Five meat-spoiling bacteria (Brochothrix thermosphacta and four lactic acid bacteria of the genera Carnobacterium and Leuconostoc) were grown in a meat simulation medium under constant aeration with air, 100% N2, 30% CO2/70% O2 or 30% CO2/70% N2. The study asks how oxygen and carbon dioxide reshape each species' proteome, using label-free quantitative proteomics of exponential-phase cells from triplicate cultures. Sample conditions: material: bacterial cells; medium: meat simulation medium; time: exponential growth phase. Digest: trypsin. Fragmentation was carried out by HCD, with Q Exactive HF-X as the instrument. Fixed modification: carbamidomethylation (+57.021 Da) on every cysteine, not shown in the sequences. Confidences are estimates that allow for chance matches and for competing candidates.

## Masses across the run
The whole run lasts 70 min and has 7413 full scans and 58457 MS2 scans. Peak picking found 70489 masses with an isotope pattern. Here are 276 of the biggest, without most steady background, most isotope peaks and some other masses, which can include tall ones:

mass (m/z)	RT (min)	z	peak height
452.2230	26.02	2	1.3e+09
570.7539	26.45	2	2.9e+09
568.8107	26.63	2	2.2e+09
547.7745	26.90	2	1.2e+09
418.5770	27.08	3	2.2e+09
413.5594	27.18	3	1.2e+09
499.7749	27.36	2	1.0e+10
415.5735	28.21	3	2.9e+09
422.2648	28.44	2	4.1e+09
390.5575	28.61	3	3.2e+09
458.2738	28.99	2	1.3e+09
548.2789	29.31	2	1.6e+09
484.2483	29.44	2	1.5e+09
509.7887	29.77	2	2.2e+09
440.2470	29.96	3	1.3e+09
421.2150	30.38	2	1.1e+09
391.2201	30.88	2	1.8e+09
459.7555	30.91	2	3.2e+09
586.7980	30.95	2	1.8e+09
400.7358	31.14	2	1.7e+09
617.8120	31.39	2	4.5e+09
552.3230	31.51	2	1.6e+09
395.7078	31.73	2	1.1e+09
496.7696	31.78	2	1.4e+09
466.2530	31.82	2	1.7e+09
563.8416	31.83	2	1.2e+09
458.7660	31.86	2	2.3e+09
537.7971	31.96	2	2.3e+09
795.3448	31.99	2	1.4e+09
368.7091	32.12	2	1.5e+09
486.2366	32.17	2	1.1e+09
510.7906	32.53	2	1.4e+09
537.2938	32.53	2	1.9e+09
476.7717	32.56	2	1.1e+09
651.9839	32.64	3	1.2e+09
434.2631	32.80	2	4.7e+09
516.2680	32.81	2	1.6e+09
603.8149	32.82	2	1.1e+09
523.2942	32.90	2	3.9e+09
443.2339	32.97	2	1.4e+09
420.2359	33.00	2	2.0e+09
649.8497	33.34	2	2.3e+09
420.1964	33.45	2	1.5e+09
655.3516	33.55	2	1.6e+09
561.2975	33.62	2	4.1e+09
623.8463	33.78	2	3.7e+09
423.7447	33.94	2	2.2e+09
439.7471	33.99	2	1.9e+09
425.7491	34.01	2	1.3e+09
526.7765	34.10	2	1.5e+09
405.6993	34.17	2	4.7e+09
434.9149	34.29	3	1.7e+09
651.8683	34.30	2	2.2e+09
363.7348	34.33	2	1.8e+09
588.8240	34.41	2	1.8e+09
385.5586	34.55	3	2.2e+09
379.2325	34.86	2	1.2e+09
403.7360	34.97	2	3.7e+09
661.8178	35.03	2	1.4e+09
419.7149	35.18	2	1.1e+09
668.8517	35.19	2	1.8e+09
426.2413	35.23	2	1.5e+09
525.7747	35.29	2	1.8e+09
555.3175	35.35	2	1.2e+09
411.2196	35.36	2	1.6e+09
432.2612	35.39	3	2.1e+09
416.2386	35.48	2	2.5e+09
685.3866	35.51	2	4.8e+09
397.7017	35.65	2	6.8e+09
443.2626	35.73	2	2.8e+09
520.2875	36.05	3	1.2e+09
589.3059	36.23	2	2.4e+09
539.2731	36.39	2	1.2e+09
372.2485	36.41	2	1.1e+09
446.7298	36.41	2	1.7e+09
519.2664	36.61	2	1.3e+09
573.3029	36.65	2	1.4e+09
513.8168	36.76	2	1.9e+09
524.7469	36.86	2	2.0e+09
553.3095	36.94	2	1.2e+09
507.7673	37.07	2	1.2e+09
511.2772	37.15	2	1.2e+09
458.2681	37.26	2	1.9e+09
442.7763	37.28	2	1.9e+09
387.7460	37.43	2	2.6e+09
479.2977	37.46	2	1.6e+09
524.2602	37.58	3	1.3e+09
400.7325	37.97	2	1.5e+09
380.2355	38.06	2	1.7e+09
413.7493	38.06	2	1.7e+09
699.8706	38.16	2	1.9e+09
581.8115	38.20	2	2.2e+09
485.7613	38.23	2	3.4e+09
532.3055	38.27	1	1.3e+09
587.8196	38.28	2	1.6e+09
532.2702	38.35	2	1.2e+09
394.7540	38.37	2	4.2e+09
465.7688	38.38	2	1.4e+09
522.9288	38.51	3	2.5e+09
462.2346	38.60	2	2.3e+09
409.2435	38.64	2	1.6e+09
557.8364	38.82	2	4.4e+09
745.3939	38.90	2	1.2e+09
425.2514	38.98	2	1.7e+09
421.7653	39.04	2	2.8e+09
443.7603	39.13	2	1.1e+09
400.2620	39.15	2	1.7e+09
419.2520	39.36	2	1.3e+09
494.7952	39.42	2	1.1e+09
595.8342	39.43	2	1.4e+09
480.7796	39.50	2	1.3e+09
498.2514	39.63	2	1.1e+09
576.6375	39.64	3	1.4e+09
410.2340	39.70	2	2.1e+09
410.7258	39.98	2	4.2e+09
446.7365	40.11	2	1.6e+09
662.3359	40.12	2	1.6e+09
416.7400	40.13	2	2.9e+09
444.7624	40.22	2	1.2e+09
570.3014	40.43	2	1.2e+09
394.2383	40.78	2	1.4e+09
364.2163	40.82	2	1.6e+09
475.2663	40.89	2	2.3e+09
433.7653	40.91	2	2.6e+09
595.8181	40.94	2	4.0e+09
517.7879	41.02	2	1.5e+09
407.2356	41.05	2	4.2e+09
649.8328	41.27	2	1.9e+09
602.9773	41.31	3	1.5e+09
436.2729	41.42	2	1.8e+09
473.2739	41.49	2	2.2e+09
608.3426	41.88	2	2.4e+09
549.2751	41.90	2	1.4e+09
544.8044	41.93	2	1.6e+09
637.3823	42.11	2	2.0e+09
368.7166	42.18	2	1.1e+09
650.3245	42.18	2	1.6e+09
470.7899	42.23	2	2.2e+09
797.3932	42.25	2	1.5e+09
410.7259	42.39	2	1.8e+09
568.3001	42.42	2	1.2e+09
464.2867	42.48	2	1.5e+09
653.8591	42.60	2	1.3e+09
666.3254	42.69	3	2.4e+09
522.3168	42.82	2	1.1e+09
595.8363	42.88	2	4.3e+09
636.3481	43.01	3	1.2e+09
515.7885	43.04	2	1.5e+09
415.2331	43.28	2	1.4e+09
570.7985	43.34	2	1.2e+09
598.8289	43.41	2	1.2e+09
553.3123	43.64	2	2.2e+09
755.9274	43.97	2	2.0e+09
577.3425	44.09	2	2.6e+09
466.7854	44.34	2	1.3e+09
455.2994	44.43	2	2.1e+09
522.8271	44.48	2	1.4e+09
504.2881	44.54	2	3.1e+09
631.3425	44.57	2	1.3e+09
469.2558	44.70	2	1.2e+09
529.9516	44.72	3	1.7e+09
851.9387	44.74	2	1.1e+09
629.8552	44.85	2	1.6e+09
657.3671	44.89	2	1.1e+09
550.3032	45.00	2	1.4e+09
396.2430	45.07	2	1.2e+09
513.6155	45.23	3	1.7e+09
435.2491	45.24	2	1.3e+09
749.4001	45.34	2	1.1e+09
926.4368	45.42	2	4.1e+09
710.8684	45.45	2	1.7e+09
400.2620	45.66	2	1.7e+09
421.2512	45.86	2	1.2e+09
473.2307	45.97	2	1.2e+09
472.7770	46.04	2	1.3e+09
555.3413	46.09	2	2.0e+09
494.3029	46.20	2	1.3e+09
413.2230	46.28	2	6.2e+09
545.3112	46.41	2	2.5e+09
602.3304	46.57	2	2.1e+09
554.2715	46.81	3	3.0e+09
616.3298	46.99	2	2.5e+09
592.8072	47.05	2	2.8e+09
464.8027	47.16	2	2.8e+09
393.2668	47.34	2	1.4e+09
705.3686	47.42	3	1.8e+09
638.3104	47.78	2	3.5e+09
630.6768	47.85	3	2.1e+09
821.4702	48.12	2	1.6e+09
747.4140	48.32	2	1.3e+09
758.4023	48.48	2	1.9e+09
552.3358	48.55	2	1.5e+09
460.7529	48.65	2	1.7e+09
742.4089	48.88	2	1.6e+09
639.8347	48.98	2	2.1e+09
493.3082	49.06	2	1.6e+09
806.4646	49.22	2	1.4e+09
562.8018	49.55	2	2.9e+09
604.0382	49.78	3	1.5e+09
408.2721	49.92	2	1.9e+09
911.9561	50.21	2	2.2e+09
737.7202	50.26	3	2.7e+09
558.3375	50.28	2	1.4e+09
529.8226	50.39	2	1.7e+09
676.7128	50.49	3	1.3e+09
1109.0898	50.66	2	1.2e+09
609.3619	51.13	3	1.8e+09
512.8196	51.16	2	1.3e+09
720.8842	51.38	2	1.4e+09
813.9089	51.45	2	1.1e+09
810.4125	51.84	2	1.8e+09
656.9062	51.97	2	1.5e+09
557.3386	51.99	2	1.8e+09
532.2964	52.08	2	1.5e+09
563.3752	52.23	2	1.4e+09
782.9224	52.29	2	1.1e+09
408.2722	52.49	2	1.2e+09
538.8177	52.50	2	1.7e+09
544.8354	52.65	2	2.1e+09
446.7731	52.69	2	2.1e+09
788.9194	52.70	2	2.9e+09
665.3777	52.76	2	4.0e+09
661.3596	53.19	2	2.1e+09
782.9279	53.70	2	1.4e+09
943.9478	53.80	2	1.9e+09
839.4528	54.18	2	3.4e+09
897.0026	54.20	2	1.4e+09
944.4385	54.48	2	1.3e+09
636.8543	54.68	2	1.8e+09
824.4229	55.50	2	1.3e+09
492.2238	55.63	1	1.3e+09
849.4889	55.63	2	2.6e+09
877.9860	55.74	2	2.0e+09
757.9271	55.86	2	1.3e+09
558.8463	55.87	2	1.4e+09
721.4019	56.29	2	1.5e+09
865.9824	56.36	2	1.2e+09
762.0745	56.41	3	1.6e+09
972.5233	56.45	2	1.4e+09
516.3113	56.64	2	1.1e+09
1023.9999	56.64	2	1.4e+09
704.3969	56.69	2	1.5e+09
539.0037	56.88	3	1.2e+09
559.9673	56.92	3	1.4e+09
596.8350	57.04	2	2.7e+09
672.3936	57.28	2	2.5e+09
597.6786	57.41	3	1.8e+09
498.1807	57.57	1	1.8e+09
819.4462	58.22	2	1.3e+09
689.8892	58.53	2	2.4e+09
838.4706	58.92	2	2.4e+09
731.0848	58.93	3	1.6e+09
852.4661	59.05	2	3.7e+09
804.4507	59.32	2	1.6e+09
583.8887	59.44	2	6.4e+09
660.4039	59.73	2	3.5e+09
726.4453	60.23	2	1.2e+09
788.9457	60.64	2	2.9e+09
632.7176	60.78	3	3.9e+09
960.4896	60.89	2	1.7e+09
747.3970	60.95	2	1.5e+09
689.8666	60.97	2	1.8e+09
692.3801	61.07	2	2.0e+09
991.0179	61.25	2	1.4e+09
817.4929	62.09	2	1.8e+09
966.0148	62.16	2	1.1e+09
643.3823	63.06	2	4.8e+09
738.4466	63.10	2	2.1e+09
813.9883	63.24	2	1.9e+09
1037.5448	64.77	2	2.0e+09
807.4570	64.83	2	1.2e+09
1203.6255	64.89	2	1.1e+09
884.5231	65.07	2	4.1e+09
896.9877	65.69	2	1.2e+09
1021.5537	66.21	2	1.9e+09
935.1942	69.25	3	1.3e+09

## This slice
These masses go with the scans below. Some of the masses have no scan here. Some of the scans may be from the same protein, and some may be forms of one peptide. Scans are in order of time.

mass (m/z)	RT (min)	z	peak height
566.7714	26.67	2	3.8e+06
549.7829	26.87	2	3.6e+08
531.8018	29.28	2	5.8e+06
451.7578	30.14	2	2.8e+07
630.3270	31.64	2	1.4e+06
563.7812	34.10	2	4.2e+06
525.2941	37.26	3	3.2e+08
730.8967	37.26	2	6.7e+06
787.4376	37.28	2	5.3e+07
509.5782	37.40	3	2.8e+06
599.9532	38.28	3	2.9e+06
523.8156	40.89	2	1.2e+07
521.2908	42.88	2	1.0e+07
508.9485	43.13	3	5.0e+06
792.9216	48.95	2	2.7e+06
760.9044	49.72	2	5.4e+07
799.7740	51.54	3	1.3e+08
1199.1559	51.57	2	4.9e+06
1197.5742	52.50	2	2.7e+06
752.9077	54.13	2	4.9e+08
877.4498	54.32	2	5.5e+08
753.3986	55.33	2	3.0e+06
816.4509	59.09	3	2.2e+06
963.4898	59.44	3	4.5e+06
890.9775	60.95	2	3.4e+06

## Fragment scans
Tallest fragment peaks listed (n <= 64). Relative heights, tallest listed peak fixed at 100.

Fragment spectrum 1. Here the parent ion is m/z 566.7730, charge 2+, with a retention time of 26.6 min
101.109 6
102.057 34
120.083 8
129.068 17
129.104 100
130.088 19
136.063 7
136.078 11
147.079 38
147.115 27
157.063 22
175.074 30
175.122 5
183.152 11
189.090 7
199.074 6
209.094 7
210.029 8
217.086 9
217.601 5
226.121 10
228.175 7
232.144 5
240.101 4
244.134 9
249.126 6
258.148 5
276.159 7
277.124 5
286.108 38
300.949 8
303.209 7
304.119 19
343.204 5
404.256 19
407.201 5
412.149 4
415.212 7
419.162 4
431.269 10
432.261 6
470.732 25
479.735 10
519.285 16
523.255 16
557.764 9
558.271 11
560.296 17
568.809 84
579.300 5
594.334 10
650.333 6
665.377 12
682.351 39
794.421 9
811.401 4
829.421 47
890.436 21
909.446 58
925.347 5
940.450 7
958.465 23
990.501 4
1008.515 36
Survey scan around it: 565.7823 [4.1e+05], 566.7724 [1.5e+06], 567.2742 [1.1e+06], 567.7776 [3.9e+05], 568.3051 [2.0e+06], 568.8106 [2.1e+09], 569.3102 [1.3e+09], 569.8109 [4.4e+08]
Candidate sequences:
* SESFGYVTN[Deamidated]K	0.90
Source protein: Calcineurin-like phosphoesterase domain-containing protein (CNY62_02415, A0A1D2LTP0)
Peak annotations:
- imm K, 101.109
- imm E, 102.057
- imm F, 120.083
- y1-H2O+, 129.104
- y1-NH3+, 130.088
- imm Y, 136.078
- y1+, 147.115
- a2+, 189.090
- b2-H2O+, 199.074
- b2+, 217.086
- y2-H2O+, 244.134
- b3-H2O+, 286.108
- b3+, 304.119
- y7++, 415.212
- y9++, 523.255
- precursor-H2O++, 557.764
- precursor-H2O++ isotope, 558.271
- y6+, 682.351
- y7-H2O+, 811.401
- y7+, 829.421

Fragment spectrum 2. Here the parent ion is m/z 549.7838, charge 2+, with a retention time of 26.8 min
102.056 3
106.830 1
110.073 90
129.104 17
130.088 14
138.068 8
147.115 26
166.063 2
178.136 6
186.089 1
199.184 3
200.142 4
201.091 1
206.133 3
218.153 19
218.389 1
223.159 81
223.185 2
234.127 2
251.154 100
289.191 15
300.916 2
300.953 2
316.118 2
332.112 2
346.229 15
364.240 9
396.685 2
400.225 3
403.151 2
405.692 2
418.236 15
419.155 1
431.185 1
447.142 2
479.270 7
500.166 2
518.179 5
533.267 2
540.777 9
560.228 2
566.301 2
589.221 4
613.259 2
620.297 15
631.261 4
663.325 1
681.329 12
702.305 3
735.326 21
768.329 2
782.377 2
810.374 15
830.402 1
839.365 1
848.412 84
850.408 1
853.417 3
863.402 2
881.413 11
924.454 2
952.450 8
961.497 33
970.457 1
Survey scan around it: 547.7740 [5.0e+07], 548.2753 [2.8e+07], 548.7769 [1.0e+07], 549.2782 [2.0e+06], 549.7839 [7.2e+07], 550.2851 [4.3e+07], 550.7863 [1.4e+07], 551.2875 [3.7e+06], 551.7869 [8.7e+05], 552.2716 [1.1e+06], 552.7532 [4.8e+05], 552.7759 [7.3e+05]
Candidate sequences:
* HLIDSDEAAK	0.99
Source protein: Aminopeptidase (CNY62_08700, A0A1D2LEI0)
Peak annotations:
- imm E, 102.056
- imm H, 110.073
- y1-H2O+, 129.104
- y1-NH3+, 130.088
- y1+, 147.115
- y2-H2O+, 200.142
- int(EA), 201.091
- y2+, 218.153
- a2+, 223.159
- b2+, 251.154
- y3+, 289.191
- int(DEA), 316.118
- int(SDE), 332.112
- b3-H2O+, 346.229
- b3+, 364.240
- b7-H2O++, 396.685
- y4-H2O+, 400.225
- int(SDEA), 403.151
- b7++, 405.692
- y4+, 418.236
- int(IDSD), 431.185
- int(DSDE), 447.142
- b4+, 479.270
- y5+, 533.267
- precursor-H2O++, 540.777
- b5+, 566.301
- y6+, 620.297
- b6-H2O+, 663.325
- b6+, 681.329
- y7+, 735.326
- a7+, 782.377
- b7+, 810.374
- y8-H2O+, 830.402
- y8+, 848.412
- a8+, 853.417
- b8-H2O+, 863.402
- b8+, 881.413
- a9+, 924.454
- b9+, 952.450
- y9+, 961.497

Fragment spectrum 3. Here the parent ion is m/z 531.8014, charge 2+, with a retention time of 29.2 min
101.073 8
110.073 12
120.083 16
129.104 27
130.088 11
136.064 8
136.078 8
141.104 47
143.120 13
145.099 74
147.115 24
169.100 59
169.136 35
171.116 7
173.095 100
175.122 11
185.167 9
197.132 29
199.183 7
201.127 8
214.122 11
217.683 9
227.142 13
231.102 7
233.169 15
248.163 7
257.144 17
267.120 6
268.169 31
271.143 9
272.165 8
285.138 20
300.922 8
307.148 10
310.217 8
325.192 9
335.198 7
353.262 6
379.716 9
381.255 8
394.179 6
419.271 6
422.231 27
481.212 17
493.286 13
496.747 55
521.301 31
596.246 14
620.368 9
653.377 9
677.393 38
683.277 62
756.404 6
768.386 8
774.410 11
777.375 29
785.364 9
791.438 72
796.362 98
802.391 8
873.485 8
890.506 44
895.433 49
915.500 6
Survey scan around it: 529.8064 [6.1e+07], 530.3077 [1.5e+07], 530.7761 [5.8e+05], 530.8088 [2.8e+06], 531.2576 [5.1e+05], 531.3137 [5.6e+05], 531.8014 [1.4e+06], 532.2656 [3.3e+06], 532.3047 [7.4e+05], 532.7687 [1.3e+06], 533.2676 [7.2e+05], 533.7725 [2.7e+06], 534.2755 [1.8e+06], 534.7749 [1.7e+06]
Candidate sequences:
* TAVNGVVSSTK	0.99
Source protein: Aminopeptidase (CNY62_08700, A0A1D2LEI0)
Peak annotations:
- y1-H2O+, 129.104
- y1-NH3+, 130.088
- a2+, 145.099
- y1+, 147.115
- b2+, 173.095
- y2+, 248.163
- int(VNG), 271.143
- b3+, 272.165
- y3+, 335.198
- y4+, 422.231
- y5+, 521.301
- y6+, 620.368
- y7+, 677.393
- y8-NH3+, 774.410
- y8+, 791.438
- y9-NH3+, 873.485
- y9+, 890.506

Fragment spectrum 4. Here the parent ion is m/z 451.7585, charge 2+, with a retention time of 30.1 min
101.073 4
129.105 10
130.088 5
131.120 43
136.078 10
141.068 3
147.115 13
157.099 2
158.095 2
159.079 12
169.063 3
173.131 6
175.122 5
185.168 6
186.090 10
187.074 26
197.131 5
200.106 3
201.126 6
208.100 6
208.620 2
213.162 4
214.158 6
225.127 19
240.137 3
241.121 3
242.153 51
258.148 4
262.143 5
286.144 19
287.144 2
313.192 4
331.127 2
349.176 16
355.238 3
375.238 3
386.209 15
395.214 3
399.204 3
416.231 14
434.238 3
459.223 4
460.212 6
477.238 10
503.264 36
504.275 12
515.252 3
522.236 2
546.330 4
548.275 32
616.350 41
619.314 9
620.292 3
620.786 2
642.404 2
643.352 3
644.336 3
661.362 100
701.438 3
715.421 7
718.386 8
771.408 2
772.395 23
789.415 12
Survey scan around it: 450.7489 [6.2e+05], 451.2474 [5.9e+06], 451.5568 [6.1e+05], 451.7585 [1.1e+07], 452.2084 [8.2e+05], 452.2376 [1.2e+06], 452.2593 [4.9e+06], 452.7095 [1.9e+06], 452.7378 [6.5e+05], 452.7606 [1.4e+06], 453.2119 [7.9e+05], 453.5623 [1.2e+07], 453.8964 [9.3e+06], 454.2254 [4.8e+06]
Candidate sequences:
* LQLAQSDK	0.99
Source protein: Aminopeptidase (CNY62_08700, A0A1D2LEI0)
Peak annotations:
- imm Q, 101.073
- y1-H2O+, 129.105
- y1-NH3+, 130.088
- y1+, 147.115
- int(AQ), 200.106
- a2+, 214.158
- b2-NH3+, 225.127
- b2+, 242.153
- y2+, 262.143
- int(QLA), 313.192
- int(QSD), 331.127
- y3+, 349.176
- b3+, 355.238
- y7-H2O++, 386.209
- y7++, 395.214
- y4-H2O+, 459.223
- y4-NH3+, 460.212
- y4+, 477.238
- y5+, 548.275
- y6-H2O+, 643.352
- y6-NH3+, 644.336
- y6+, 661.362
- y7-H2O+, 771.408
- y7-NH3+, 772.395
- y7+, 789.415

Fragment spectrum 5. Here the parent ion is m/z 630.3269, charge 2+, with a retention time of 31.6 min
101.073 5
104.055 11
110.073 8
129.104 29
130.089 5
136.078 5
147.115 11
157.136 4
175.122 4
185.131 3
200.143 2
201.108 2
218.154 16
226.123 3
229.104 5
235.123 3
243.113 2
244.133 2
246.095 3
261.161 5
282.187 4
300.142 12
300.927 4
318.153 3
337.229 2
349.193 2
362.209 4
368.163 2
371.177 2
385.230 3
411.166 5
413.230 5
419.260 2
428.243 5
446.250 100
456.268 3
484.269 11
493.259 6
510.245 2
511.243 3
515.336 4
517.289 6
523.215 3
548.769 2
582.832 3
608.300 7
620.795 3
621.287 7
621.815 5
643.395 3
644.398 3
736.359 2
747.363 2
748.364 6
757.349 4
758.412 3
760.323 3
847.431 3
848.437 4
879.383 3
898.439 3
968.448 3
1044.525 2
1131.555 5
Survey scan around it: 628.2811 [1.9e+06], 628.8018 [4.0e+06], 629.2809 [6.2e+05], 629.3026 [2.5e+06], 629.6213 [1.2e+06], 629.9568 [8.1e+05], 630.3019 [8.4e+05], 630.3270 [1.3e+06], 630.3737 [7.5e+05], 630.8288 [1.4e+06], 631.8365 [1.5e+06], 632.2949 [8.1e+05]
Candidate sequences:
* KSESFGYVTNK	0.60
Source protein: Calcineurin-like phosphoesterase domain-containing protein (CNY62_02415, A0A1D2LTP0), if the peptide is right
Peak annotations:
- y1-NH3+, 130.089
- imm Y, 136.078
- y1+, 147.115
- y2-NH3+, 244.133
- y3+, 362.209
- precursor-NH3++, 621.815
- b8+, 898.439

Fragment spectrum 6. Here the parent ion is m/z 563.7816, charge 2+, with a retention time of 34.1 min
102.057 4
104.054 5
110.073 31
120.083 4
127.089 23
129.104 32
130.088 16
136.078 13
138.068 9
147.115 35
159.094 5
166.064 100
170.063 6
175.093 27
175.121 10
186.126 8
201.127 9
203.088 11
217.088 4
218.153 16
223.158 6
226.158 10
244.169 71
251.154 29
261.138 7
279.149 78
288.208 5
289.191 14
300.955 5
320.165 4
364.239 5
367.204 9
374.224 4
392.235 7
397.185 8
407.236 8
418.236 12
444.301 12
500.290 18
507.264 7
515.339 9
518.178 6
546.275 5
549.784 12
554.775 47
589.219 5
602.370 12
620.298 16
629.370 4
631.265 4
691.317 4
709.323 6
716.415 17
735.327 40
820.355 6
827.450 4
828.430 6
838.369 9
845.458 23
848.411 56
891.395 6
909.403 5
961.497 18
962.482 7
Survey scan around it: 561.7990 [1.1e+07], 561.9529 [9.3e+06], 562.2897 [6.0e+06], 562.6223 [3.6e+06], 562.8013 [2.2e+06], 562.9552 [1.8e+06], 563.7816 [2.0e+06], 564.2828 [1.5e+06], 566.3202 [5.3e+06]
Relative to scan 2, the neutral mass is about 28.00 Da heavier. The peaks in common include that scan's y1+, y2+, y3+, y4+, y6+, y7+, y8+ and y9+. Shifted by that mass: that scan's b2+ to 279.149, b3+ to 392.235, b4+ to 507.264, b6+ to 709.323, b7+ to 838.369.
Candidate sequences:
* [Formyl]-HLIDSDEAAK	0.85
Source protein: Aminopeptidase (CNY62_08700, A0A1D2LEI0)
Peak annotations:
- imm E, 102.057
- imm H, 110.073
- y1-H2O+, 129.104
- y1-NH3+, 130.088
- a1+, 138.068
- y1+, 147.115
- b1+, 166.064
- y2-NH3+, 201.127
- y2+, 218.153
- a2+, 251.154
- b2-H2O+, 261.138
- b2+, 279.149
- y3+, 289.191
- a3+, 364.239
- b3-H2O+, 374.224
- b3+, 392.235
- y4+, 418.236
- b4+, 507.264
- precursor-H2O++, 554.775
- y6+, 620.298
- b6-H2O+, 691.317
- b6+, 709.323
- y7+, 735.327
- b7-H2O+, 820.355
- b7+, 838.369
- y8+, 848.411
- b8-H2O+, 891.395
- b8+, 909.403
- y9+, 961.497

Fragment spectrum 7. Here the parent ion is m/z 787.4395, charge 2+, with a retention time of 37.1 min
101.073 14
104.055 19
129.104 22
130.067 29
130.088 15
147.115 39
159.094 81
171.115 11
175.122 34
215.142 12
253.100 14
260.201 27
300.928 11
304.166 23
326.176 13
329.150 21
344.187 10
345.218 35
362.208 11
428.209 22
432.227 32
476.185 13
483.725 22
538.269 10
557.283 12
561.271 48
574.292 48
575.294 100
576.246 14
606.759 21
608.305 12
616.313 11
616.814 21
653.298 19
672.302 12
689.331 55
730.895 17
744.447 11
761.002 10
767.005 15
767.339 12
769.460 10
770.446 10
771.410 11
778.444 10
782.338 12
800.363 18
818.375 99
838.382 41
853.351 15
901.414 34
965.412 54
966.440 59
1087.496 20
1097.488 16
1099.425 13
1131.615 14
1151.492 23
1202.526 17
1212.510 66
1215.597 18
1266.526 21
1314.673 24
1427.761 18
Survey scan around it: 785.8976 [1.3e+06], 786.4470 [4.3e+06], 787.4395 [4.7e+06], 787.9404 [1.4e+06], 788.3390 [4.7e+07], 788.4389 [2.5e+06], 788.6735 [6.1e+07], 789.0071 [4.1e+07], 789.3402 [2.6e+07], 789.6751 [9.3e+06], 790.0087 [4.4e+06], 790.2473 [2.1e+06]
Candidate sequences:
* ITEVTAERGEEVLK	0.90
Source protein: Aminopeptidase (CNY62_08700, A0A1D2LEI0)
Peak annotations:
- y1-H2O+, 129.104
- y1-NH3+, 130.088
- y1+, 147.115
- b2+, 215.142
- y2+, 260.201
- b3-H2O+, 326.176
- b3+, 344.187
- b11++, 608.305
- y13++, 730.895
- y10+, 1131.615
- b11+, 1215.597
- b12+, 1314.673
- b13+, 1427.761

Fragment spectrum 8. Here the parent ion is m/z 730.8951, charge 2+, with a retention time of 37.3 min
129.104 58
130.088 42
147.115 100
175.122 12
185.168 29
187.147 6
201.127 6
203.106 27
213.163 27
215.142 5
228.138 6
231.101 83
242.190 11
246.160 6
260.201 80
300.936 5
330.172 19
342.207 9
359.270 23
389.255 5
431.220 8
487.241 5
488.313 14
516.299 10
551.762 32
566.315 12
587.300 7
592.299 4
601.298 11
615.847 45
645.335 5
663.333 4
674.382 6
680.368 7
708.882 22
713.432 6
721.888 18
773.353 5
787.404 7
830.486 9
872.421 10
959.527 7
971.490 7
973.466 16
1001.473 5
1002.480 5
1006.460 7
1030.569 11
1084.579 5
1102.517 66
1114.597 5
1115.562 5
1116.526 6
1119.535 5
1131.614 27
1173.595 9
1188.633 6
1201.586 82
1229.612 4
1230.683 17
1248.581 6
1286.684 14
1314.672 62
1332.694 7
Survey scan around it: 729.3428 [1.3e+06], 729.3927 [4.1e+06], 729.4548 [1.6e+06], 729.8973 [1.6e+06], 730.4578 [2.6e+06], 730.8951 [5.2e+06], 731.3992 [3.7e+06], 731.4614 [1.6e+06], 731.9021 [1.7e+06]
Relative to scan 7, the neutral mass is about 113.09 Da lighter. The two peak together, so the shorter may have broken off the longer in the ion source. The peaks in common include that scan's y1+, y2+ and y10+. Shifted by that mass, divided by the ion's charge: scan 7's b3+ to 231.101 (b2+ here), b11+ to 1102.517 (b10+ here), b11++ to 551.762 (b10++ here), b12+ to 1201.586 (b11+ here), b13+ to 1314.672 (b12+ here).
Candidate sequences:
* TEVTAERGEEVLK	0.99
Source protein: Aminopeptidase (CNY62_08700, A0A1D2LEI0)
Peak annotations:
- y1-H2O+, 129.104
- y1-NH3+, 130.088
- y1+, 147.115
- int(VL-CO), 185.168
- int(VT), 201.127
- a2+, 203.106
- int(VL), 213.163
- b2+, 231.101
- y2-H2O+, 242.190
- y2+, 260.201
- b3+, 330.172
- int(EVL), 342.207
- y3+, 359.270
- b4+, 431.220
- b9++, 487.241
- y4+, 488.313
- b10++, 551.762
- y10++, 566.315
- b11++, 601.298
- y11++, 615.847
- y6+, 674.382
- y12++, 680.368
- precursor-H2O++, 721.888
- b7+, 787.404
- y7+, 830.486
- y8+, 959.527
- b9+, 973.466
- y9+, 1030.569
- b10+, 1102.517
- y10-NH3+, 1114.597
- y10+, 1131.614
- a11+, 1173.595
- b11+, 1201.586
- y11+, 1230.683
- a12+, 1286.684
- b12+, 1314.672

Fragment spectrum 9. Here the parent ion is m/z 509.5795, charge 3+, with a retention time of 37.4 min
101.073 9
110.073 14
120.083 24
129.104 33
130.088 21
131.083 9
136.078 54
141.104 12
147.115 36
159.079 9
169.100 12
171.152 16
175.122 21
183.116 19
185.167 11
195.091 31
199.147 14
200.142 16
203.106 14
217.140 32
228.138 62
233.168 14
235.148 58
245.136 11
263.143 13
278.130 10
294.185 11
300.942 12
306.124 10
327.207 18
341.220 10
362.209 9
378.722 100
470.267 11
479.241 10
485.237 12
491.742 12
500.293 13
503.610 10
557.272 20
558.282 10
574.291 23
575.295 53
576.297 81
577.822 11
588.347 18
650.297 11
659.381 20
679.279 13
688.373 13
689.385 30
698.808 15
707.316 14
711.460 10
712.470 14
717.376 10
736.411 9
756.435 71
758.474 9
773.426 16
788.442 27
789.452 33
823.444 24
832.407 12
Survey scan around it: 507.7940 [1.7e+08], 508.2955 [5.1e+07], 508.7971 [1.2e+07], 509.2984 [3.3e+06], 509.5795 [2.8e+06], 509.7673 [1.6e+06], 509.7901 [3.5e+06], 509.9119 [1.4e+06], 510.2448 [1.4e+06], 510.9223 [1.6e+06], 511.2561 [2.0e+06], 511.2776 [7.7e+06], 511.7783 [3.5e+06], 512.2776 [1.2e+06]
Candidate sequences:
* INADGSHDLNWER	0.90
Source protein: Calcineurin-like phosphoesterase domain-containing protein (CNY62_02415, A0A1D2LTP0)
Peak annotations:
- imm H, 110.073
- y1+, 175.122
- a2+, 200.142
- b2+, 228.138
- y7++, 485.237
- y9++, 557.272
- y11++, 650.297
- y12-NH3++, 698.808
- y12++, 707.316
- y5+, 717.376
- y6+, 832.407

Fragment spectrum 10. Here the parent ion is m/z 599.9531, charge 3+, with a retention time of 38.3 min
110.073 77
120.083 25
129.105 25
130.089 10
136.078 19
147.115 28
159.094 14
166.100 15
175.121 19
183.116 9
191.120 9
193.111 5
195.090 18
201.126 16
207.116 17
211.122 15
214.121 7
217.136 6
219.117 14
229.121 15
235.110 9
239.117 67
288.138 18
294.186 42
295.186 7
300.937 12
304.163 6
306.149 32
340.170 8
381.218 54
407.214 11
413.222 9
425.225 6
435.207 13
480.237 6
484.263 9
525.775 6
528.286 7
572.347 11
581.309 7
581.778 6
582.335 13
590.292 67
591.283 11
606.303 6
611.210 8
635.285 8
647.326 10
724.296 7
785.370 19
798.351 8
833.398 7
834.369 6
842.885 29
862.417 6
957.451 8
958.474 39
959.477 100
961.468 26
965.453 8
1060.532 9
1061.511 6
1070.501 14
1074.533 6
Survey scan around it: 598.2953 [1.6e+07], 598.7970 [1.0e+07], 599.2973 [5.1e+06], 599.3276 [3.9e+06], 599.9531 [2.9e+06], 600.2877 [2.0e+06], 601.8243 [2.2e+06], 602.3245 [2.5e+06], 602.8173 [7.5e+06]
Candidate sequences:
* LDNEDHIGAWYAHEK	0.99
Source protein: Aminopeptidase (CNY62_08700, A0A1D2LEI0)
Peak annotations:
- imm H, 110.073
- y1-H2O+, 129.105
- y1-NH3+, 130.089
- imm Y, 136.078
- y1+, 147.115
- imm W, 159.094
- a2+, 201.126
- y3++, 207.116
- b2+, 229.121
- y3+, 413.222
- y4+, 484.263
- y10++, 606.303
- y5+, 647.326
- b6+, 724.296
- y13++, 785.370
- y6+, 833.398
- y14-NH3++, 834.369
- y14++, 842.885
- y8+, 961.468
- b9+, 965.453
- y9+, 1074.533

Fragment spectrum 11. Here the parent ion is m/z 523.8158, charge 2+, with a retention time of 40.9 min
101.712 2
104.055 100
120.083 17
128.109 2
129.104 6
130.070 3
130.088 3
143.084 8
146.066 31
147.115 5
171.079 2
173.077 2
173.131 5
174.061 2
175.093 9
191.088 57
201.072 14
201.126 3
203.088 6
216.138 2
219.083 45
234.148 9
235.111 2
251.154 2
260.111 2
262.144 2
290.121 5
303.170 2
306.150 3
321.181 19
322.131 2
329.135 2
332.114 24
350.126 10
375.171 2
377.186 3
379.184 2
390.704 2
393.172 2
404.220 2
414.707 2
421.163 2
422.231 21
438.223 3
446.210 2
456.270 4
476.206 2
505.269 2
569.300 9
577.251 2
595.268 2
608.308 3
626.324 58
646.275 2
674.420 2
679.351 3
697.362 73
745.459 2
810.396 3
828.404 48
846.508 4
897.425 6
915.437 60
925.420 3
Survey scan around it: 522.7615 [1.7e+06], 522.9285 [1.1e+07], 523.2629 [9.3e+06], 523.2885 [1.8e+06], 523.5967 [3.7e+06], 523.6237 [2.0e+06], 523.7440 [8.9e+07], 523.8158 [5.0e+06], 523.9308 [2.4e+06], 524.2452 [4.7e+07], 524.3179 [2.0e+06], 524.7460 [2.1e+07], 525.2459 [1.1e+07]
Candidate sequences:
* VTTAEALITK	0.45
Source protein: Type VII secretion system protein EssD-like domain-containing protein (BTBSAS_10176, A0A2X0RVZ4), if the peptide is right
Peak annotations:
- y1-H2O+, 129.104
- y1-NH3+, 130.088
- y1+, 147.115
- a2+, 173.131
- b2+, 201.126
- y6+, 674.420
- y7+, 745.459
- y8+, 846.508

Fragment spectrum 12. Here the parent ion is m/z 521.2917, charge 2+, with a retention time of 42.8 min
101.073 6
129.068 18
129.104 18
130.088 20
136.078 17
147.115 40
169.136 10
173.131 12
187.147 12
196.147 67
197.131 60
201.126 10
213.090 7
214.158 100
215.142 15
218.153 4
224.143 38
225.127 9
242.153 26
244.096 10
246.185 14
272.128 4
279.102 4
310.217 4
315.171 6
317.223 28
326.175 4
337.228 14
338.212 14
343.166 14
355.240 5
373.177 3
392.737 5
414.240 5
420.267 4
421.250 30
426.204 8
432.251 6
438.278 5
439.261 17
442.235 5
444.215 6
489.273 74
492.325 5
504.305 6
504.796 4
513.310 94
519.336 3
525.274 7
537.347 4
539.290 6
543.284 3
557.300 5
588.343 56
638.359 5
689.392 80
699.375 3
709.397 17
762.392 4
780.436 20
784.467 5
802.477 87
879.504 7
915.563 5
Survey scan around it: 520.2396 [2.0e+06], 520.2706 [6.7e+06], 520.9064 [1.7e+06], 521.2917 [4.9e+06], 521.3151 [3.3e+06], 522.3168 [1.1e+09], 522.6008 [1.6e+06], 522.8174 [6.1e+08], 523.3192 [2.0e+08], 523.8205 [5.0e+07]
Candidate sequences:
* PDLLNGVDAK	0.99
Source protein: Aminopeptidase (CNY62_08700, A0A1D2LEI0)
Peak annotations:
- y1-H2O+, 129.104
- y1-NH3+, 130.088
- y1+, 147.115
- y2-NH3+, 201.126
- b2+, 213.090
- y2+, 218.153
- int(GVD), 272.128
- y3-H2O+, 315.171
- b3+, 326.175
- int(GVDA), 343.166
- y4-H2O+, 414.240
- b4-H2O+, 421.250
- y4+, 432.251
- b4+, 439.261
- y5+, 489.273
- y7-NH3+, 699.375
- b7+, 709.397

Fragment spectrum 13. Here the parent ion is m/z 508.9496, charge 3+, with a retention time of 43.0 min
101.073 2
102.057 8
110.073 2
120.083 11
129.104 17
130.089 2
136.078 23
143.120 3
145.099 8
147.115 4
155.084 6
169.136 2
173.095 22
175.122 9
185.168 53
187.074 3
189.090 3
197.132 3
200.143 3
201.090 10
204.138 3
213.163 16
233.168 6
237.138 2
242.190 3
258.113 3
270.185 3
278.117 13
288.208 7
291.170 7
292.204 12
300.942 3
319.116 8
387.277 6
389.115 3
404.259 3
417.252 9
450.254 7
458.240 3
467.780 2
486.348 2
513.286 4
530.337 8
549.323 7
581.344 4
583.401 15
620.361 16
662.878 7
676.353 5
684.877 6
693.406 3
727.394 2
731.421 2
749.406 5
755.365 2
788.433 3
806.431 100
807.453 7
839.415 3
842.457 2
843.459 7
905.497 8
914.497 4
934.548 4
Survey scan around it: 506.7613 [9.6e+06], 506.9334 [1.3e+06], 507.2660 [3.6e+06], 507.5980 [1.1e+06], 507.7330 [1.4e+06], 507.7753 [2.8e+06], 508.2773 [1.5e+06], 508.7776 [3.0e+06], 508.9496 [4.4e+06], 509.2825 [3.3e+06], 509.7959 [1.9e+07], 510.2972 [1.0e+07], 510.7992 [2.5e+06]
Candidate sequences:
* AEYNIKPTGFISGK	0.99
Source protein: Type VII secretion system protein EssD-like domain-containing protein (BTBSAS_10176, A0A2X0RVZ4)
Peak annotations:
- imm E, 102.057
- imm F, 120.083
- y1-H2O+, 129.104
- y1-NH3+, 130.089
- imm Y, 136.078
- y1+, 147.115
- a2+, 173.095
- b2+, 201.090
- y2+, 204.138
- y3+, 291.170
- y4+, 404.259
- y9++, 467.780
- y11++, 581.344
- y12++, 662.878
- y13++, 727.394
- y9+, 934.548
Likely also present: LVGEAVFQR/2 at m/z 509.80, with y1+ 175.122, b2+ 213.163, b3+ 270.185, y3+ 450.254, y4+ 549.323, y5+ 620.361, y6+ 749.406, y7+ 806.431, y8+ 905.497

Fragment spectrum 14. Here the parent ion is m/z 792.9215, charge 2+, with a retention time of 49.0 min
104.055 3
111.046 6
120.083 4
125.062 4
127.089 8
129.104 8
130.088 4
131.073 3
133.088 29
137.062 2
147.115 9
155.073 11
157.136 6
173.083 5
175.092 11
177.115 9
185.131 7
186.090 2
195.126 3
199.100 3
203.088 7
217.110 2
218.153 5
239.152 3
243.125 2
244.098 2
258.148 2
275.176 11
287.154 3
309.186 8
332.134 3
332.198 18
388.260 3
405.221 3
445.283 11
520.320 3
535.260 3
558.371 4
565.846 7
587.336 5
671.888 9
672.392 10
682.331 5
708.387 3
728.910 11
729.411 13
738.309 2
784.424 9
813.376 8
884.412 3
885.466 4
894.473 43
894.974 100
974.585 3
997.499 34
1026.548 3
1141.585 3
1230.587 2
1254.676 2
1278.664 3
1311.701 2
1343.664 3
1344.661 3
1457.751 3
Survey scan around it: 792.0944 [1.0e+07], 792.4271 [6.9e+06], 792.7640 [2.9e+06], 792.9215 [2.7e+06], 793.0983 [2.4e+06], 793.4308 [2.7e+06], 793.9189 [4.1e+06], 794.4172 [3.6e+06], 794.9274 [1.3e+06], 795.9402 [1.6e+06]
Candidate sequences: no confident match

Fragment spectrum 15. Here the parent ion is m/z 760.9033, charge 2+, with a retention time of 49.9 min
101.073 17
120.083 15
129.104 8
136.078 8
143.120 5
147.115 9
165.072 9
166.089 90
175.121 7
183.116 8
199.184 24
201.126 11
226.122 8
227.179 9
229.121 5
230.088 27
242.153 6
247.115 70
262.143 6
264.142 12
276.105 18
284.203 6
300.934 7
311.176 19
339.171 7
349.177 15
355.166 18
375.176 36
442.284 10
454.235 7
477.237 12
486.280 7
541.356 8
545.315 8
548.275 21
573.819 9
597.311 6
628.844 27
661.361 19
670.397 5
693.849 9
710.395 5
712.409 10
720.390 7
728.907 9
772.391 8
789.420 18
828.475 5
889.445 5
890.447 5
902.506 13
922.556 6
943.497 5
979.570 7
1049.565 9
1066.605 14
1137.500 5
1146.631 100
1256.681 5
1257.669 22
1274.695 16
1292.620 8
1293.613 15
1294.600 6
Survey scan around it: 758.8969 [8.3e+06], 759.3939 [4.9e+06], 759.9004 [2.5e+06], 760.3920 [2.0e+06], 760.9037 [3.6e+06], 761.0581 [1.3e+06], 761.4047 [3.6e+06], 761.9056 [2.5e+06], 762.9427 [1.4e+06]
Relative to scan 4, this peptide measures about 618.29 Da heavier. Recurring here: scan 4's y1+, y2+, y3+, y4+, y5+, y6+ and y7+.
Candidate sequences:
* VM[Oxidation]QPFLQLAQSDK	0.99
Source protein: Aminopeptidase (CNY62_08700, A0A1D2LEI0)
Peak annotations:
- imm Q, 101.073
- imm F, 120.083
- y1-H2O+, 129.104
- y1+, 147.115
- b2-CH4SO+, 183.116
- int(QP), 226.122
- int(LQ), 242.153
- b2+, 247.115
- y2+, 262.143
- int(M[Oxidation]Q), 276.105
- b3-CH4SO+, 311.176
- y3+, 349.177
- b3+, 375.176
- y4+, 477.237
- int(QPFL), 486.280
- y5+, 548.275
- y10++, 573.819
- y11-H2O++, 628.844
- y6+, 661.361
- precursor-CH4SO++, 728.907
- y7-NH3+, 772.391
- y7+, 789.420
- y8+, 902.506
- y10+, 1146.631
- y11-H2O+, 1256.681
- y11-NH3+, 1257.669
- y11+, 1274.695

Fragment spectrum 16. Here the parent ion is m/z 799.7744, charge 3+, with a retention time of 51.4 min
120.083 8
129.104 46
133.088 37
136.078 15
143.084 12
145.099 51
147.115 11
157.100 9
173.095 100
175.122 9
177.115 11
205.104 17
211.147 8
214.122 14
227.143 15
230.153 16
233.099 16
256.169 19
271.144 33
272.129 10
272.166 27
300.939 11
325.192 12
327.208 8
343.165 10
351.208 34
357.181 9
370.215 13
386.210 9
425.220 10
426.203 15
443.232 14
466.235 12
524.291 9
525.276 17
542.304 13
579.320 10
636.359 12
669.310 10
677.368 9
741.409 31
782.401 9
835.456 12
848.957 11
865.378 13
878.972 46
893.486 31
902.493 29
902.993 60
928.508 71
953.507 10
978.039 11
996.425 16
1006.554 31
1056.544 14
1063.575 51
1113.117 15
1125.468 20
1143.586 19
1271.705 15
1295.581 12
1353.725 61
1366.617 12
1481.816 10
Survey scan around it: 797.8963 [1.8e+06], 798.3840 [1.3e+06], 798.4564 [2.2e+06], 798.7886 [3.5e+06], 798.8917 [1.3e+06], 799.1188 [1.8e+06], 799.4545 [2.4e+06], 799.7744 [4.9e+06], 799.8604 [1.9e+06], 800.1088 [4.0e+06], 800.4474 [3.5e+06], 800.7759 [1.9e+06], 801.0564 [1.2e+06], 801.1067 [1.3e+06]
Against scan 3, this peptide measures about 1334.71 Da heavier. The peaks in common include that scan's b2+, b3+ and y1+.
Candidate sequences:
* TAVNGVVSSTKPLSYGGTVIDGFK	0.99
Source protein: Aminopeptidase (CNY62_08700, A0A1D2LEI0)
Peak annotations:
- imm F, 120.083
- y1-H2O+, 129.104
- imm Y, 136.078
- a2+, 145.099
- y1+, 147.115
- int(GV), 157.100
- b2+, 173.095
- int(PL), 211.147
- int(VN), 214.122
- int(TK), 230.153
- int(GVV), 256.169
- int(VNG), 271.144
- b3+, 272.166
- int(TKP), 327.208
- y3+, 351.208
- int(VNGV), 370.215
- b4+, 386.210
- b5-H2O+, 425.220
- b5-NH3+, 426.203
- b5+, 443.232
- y4+, 466.235
- b6-H2O+, 524.291
- b6-NH3+, 525.276
- b6+, 542.304
- y5+, 579.320
- y13++, 677.368
- y14++, 741.409
- y16++, 835.456
- y17++, 878.972
- y9+, 893.486
- y18++, 928.508
- y19++, 978.039
- y20++, 1006.554
- y10+, 1056.544
- y21++, 1063.575
- y22++, 1113.117
- y11+, 1143.586
- y13+, 1353.725
- y14+, 1481.816

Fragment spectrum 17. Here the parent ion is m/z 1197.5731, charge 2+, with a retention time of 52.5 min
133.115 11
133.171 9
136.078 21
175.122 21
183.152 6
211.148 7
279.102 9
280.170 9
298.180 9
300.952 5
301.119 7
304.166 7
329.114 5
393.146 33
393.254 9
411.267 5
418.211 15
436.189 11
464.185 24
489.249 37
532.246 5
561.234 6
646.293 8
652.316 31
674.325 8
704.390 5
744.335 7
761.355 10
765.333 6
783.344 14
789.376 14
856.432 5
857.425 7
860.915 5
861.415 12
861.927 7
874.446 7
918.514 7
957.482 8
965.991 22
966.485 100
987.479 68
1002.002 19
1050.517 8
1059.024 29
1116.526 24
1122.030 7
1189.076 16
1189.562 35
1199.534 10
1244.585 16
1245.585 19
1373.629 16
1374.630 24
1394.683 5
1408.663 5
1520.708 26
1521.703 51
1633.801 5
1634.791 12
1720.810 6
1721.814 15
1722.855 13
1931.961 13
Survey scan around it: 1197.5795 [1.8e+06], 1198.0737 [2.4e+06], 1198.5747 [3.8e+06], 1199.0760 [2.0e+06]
Candidate sequences:
* YDNAPLSIFEQEPTHYANER	0.99
Source protein: Aminopeptidase (CNY62_08700, A0A1D2LEI0)
Peak annotations:
- imm Y, 136.078
- y1+, 175.122
- b2+, 279.102
- int(PLS-H2O), 280.170
- int(PLS), 298.180
- int(DNA), 301.119
- y2+, 304.166
- b3+, 393.146
- int(PLSI), 411.267
- y3+, 418.211
- a4+, 436.189
- b4+, 464.185
- y4+, 489.249
- b5+, 561.234
- y5+, 652.316
- b6+, 674.325
- b7-NH3+, 744.335
- b7+, 761.355
- y6+, 789.376
- b8-H2O+, 856.432
- b8-NH3+, 857.425
- y14++, 860.915
- b8+, 874.446
- y16++, 965.991
- y8+, 987.479
- y9+, 1116.526
- y10+, 1244.585
- y10+ isotope, 1245.585
- y11+, 1373.629
- y11+ isotope, 1374.630
- y12+, 1520.708
- y14+, 1720.810

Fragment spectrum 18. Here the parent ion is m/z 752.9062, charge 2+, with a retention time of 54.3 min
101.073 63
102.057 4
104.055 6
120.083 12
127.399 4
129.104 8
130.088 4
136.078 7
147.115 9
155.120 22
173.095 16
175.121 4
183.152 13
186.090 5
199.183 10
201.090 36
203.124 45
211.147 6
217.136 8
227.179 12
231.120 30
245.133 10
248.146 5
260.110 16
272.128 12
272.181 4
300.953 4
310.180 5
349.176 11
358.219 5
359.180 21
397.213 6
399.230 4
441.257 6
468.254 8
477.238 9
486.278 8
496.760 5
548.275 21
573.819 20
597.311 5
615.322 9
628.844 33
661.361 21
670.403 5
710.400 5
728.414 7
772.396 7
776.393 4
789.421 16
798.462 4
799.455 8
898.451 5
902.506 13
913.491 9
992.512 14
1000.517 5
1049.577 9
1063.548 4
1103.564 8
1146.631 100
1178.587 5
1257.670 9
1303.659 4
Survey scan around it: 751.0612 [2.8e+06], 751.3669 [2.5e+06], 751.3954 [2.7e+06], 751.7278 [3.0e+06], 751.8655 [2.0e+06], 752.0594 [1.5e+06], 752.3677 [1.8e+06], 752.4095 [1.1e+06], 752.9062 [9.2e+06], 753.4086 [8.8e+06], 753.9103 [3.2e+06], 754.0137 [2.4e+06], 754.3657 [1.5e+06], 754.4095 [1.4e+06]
Relative to scan 15, this peptide measures about 15.99 Da lighter. The peaks in common include that scan's y3+, y4+, y5+, y6+, y7+, y8+, y10+ and y10++. Moved by the same mass: scan 15's b2+ to 231.120, b3+ to 359.180.
Candidate sequences:
* VMQPFLQLAQSDK	0.99
Source protein: Aminopeptidase (CNY62_08700, A0A1D2LEI0)
Peak annotations:
- imm Q, 101.073
- imm M, 104.055
- imm F, 120.083
- y1-H2O+, 129.104
- y1-NH3+, 130.088
- y1+, 147.115
- a2+, 203.124
- int(PF-CO), 217.136
- b2+, 231.120
- int(PF), 245.133
- int(MQ), 260.110
- y3+, 349.176
- int(PFL), 358.219
- b3+, 359.180
- y4+, 477.238
- int(QPFL), 486.278
- y5+, 548.275
- y10++, 573.819
- y11-H2O++, 628.844
- y6+, 661.361
- int(PFLQLA), 670.403
- y7-NH3+, 772.396
- y7+, 789.421
- y8+, 902.506
- y9+, 1049.577
- y10+, 1146.631
- y11-NH3+, 1257.670

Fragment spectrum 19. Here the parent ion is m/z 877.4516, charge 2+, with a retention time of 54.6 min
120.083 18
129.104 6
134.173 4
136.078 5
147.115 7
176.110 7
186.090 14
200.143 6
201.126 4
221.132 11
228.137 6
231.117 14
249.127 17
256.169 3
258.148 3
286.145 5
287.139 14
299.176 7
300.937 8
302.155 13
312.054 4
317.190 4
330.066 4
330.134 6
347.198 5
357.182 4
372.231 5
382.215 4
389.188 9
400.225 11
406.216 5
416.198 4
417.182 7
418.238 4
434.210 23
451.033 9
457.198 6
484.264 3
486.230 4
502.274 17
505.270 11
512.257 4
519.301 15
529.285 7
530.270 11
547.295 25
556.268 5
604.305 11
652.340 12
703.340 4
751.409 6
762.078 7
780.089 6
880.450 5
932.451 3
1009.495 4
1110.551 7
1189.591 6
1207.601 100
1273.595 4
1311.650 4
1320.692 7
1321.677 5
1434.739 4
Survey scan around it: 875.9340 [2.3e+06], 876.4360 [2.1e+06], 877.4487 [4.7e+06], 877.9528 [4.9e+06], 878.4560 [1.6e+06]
Candidate sequences:
* FTANLPTEEVFSAAEK	0.99
Source protein: Aminopeptidase (CNY62_08700, A0A1D2LEI0)
Peak annotations:
- imm F, 120.083
- y1-H2O+, 129.104
- y1+, 147.115
- int(AN), 186.090
- int(NL-CO), 200.143
- a2+, 221.132
- int(NL), 228.137
- b2-H2O+, 231.117
- b2+, 249.127
- y2-H2O+, 258.148
- int(TAN), 287.139
- int(ANL), 299.176
- b3-H2O+, 302.155
- y3+, 347.198
- y4-H2O+, 400.225
- a4+, 406.216
- b4-H2O+, 416.198
- b4-NH3+, 417.182
- y4+, 418.238
- b4+, 434.210
- int(PTEE), 457.198
- y5+, 505.270
- a5+, 519.301
- b5-H2O+, 529.285
- b5-NH3+, 530.270
- b5+, 547.295
- int(PTEEV), 556.268
- y11++, 604.305
- y6+, 652.340
- int(PTEEVF), 703.340
- y7+, 751.409
- y8+, 880.450
- y9+, 1009.495
- y10+, 1110.551
- y11-H2O+, 1189.591
- y11+, 1207.601
- y12+, 1320.692
- y13+, 1434.739

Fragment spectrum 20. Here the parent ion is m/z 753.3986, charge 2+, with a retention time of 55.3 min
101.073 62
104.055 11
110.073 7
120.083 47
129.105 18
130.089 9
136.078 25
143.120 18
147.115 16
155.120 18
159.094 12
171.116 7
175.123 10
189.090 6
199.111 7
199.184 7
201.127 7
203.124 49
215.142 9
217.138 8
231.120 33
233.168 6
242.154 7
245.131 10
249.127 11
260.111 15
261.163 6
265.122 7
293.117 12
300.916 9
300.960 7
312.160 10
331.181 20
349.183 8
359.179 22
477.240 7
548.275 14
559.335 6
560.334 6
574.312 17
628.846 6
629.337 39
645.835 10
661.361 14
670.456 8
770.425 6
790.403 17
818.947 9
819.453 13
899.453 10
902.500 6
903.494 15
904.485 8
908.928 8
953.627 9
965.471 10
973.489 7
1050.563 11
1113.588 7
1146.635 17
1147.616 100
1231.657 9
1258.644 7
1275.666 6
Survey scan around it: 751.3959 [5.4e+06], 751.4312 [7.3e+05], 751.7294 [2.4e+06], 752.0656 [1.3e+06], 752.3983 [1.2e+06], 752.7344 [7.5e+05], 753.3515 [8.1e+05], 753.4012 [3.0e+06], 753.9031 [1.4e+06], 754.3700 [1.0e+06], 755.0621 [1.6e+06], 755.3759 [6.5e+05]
Against scan 18, the neutral mass is about 0.98 Da heavier. Shared peaks include scan 18's b2+, b3+, y1+, y4+, y5+ and y6+. Shifted by that mass, divided by the ion's charge: that scan's y7+ to 790.403, y8+ to 903.494, y9+ to 1050.563, y10+ to 1147.616, y10++ to 574.312.
Candidate sequences:
* VMQPFLQ[Deamidated]LAQSDK	0.99
Source protein: Aminopeptidase (CNY62_08700, A0A1D2LEI0)
Peak annotations:
- imm Q, 101.073
- imm M, 104.055
- imm F, 120.083
- y1-H2O+, 129.105
- y1-NH3+, 130.089
- y1+, 147.115
- a2+, 203.124
- int(PF-CO), 217.138
- b2+, 231.120
- int(FL-CO), 233.168
- int(PF), 245.131
- int(MQ), 260.111
- int(FL), 261.163
- y6++, 331.181
- b3+, 359.179
- y4+, 477.240
- y5+, 548.275
- y10++, 574.312
- y11-H2O++, 629.337
- y6+, 661.361
- y7+, 790.403
- y8+, 903.494
- y9+, 1050.563
- y10+, 1147.616
- y11-NH3+, 1258.644
- y11+, 1275.666

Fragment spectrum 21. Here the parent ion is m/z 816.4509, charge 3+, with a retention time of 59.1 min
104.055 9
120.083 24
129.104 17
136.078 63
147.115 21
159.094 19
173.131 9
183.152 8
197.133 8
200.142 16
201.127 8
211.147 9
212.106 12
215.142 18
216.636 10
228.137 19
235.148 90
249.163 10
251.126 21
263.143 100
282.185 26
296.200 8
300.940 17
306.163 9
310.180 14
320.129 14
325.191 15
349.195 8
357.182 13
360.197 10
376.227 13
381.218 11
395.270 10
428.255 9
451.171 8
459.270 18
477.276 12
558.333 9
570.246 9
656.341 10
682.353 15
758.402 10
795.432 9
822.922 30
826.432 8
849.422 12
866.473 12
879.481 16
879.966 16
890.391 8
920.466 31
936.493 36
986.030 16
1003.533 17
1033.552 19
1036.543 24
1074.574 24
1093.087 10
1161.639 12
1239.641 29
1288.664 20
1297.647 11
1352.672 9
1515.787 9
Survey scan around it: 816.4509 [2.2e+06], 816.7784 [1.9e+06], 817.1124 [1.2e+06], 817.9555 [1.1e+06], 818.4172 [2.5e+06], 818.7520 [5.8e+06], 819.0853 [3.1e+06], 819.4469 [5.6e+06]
Candidate sequences:
* VYLTVNIENIDVAHAITAEAYK	0.90
Source protein: Aminopeptidase (CNY62_08700, A0A1D2LEI0)
Peak annotations:
- y1-H2O+, 129.104
- imm Y, 136.078
- y1+, 147.115
- int(TV-CO), 173.131
- int(LT-H2O), 197.133
- int(NI-CO), 200.142
- int(TV), 201.127
- int(LT), 215.142
- int(NI), 228.137
- a2+, 235.148
- b2+, 263.143
- y2+, 310.180
- int(NIE), 357.182
- b3+, 376.227
- y3+, 381.218
- int(LTVN), 428.255
- b4-H2O+, 459.270
- b4+, 477.276
- b5-H2O+, 558.333
- y6+, 682.353
- y14++, 758.402
- y7+, 795.432
- y15++, 822.922
- y8+, 866.473
- y16++, 879.481
- y17++, 936.493
- y18++, 986.030
- y9+, 1003.533
- y19++, 1036.543
- y10+, 1074.574
- y20++, 1093.087
- y12+, 1288.664
- y14+, 1515.787

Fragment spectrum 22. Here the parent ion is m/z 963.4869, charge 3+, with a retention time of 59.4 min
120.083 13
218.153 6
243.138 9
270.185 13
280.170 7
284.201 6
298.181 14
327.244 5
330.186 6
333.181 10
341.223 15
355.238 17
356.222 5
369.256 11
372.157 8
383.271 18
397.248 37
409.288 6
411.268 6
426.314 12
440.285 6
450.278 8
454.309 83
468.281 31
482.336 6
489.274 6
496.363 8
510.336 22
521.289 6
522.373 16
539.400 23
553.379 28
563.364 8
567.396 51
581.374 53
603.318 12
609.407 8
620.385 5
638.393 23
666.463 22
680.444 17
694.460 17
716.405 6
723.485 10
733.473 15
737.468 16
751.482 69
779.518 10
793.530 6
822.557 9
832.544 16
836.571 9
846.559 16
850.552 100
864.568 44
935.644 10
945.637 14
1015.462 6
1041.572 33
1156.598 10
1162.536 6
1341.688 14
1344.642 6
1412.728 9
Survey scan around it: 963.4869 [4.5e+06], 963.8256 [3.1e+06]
Candidate sequences:
* IELANENACFISIAGQDPDLLNGVDAK as its M+1 isotope	0.90
Source protein: Aminopeptidase (CNY62_08700, A0A1D2LEI0)
Peak annotations:
- imm F, 120.083
- y2+, 218.153
- b2+, 243.138
- y3+, 333.181
- b3+, 356.222
- y5+, 489.274
- y10++, 521.289
- y6+, 603.318
- y7+, 716.405
- b9+, 1015.462
- y10+, 1041.572
- y11+, 1156.598
- b10+, 1162.536
- y13+, 1341.688
- b12-H2O+, 1344.642
- y14+, 1412.728

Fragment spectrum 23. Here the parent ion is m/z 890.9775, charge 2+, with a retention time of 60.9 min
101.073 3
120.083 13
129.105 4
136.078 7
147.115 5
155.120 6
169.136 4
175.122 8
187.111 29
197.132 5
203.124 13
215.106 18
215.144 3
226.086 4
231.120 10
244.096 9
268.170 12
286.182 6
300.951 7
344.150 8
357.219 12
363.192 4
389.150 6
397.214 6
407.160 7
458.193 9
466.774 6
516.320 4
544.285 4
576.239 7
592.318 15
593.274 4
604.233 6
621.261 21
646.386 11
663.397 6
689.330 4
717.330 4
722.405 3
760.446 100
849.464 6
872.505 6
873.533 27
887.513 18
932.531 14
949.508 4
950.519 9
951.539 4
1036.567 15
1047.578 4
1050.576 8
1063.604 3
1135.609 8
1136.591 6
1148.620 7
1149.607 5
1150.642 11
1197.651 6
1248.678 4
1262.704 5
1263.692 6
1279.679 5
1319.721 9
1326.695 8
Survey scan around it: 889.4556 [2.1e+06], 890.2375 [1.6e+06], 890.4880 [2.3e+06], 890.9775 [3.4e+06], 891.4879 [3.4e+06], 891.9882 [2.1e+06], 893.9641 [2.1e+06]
Candidate sequences:
* GGFQQAQITWFANALK as its M+1 isotope	0.90
Source protein: Calcineurin-like phosphoesterase domain-containing protein (CNY62_02415, A0A1D2LTP0)
Peak annotations:
- imm Q, 101.073
- imm F, 120.083
- y1-H2O+, 129.105
- y1+, 147.115
- y5+, 516.320
- y7+, 849.464
- y8+, 950.519
- y9+, 1063.604
- y11+, 1262.704

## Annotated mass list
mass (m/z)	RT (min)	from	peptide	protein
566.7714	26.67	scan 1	SESFGYVTN[Deamidated]K	Calcineurin-like phosphoesterase domain-containing protein (A0A1D2LTP0)
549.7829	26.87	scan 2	HLIDSDEAAK	Aminopeptidase (A0A1D2LEI0)
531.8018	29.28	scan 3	TAVNGVVSSTK	Aminopeptidase (A0A1D2LEI0)
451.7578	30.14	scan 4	LQLAQSDK	Aminopeptidase (A0A1D2LEI0)
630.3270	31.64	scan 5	KSESFGYVTNK (uncertain)	Calcineurin-like phosphoesterase domain-containing protein (A0A1D2LTP0), if the peptide is right
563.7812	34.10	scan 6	[Formyl]-HLIDSDEAAK	Aminopeptidase (A0A1D2LEI0)
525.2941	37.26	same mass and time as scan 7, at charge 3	ITEVTAERGEEVLK	Aminopeptidase (A0A1D2LEI0)
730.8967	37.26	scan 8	TEVTAERGEEVLK	Aminopeptidase (A0A1D2LEI0)
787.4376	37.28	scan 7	ITEVTAERGEEVLK	Aminopeptidase (A0A1D2LEI0)
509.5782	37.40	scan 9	INADGSHDLNWER	Calcineurin-like phosphoesterase domain-containing protein (A0A1D2LTP0)
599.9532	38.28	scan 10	LDNEDHIGAWYAHEK	Aminopeptidase (A0A1D2LEI0)
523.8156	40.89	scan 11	VTTAEALITK (only a guess)	Type VII secretion system protein EssD-like domain-containing protein (A0A2X0RVZ4), if the peptide is right
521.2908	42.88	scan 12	PDLLNGVDAK	Aminopeptidase (A0A1D2LEI0)
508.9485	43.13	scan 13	AEYNIKPTGFISGK	Type VII secretion system protein EssD-like domain-containing protein (A0A2X0RVZ4)
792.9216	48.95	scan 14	not assigned	-
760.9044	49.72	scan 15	VM[Oxidation]QPFLQLAQSDK	Aminopeptidase (A0A1D2LEI0)
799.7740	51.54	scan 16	TAVNGVVSSTKPLSYGGTVIDGFK	Aminopeptidase (A0A1D2LEI0)
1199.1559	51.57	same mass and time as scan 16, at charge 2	TAVNGVVSSTKPLSYGGTVIDGFK	Aminopeptidase (A0A1D2LEI0)
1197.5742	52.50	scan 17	YDNAPLSIFEQEPTHYANER	Aminopeptidase (A0A1D2LEI0)
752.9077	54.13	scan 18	VMQPFLQLAQSDK	Aminopeptidase (A0A1D2LEI0)
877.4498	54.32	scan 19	FTANLPTEEVFSAAEK	Aminopeptidase (A0A1D2LEI0)
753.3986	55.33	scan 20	VMQPFLQ[Deamidated]LAQSDK	Aminopeptidase (A0A1D2LEI0)
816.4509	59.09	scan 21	VYLTVNIENIDVAHAITAEAYK	Aminopeptidase (A0A1D2LEI0)
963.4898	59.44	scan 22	IELANENACFISIAGQDPDLLNGVDAK as its M+1 isotope	Aminopeptidase (A0A1D2LEI0)
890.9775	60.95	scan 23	GGFQQAQITWFANALK as its M+1 isotope	Calcineurin-like phosphoesterase domain-containing protein (A0A1D2LTP0)

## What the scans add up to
- Scans 1, 9 and 23: 3 peptides of Calcineurin-like phosphoesterase domain-containing protein (CNY62_02415, A0A1D2LTP0). These scans cover residues 419-431, 606-615 and 658-673 of its 817 residues. Scan 5 may belong here too.
- Scans 2, 3, 4, 6, 7, 8, 10, 12, 15, 16, 17, 18, 19, 20, 21 and 22: 13 peptides of Aminopeptidase (CNY62_08700, A0A1D2LEI0). These scans cover residues 28-49, 69-115, 127-139, 179-193, 242-281 and 289-312 of its 410 residues.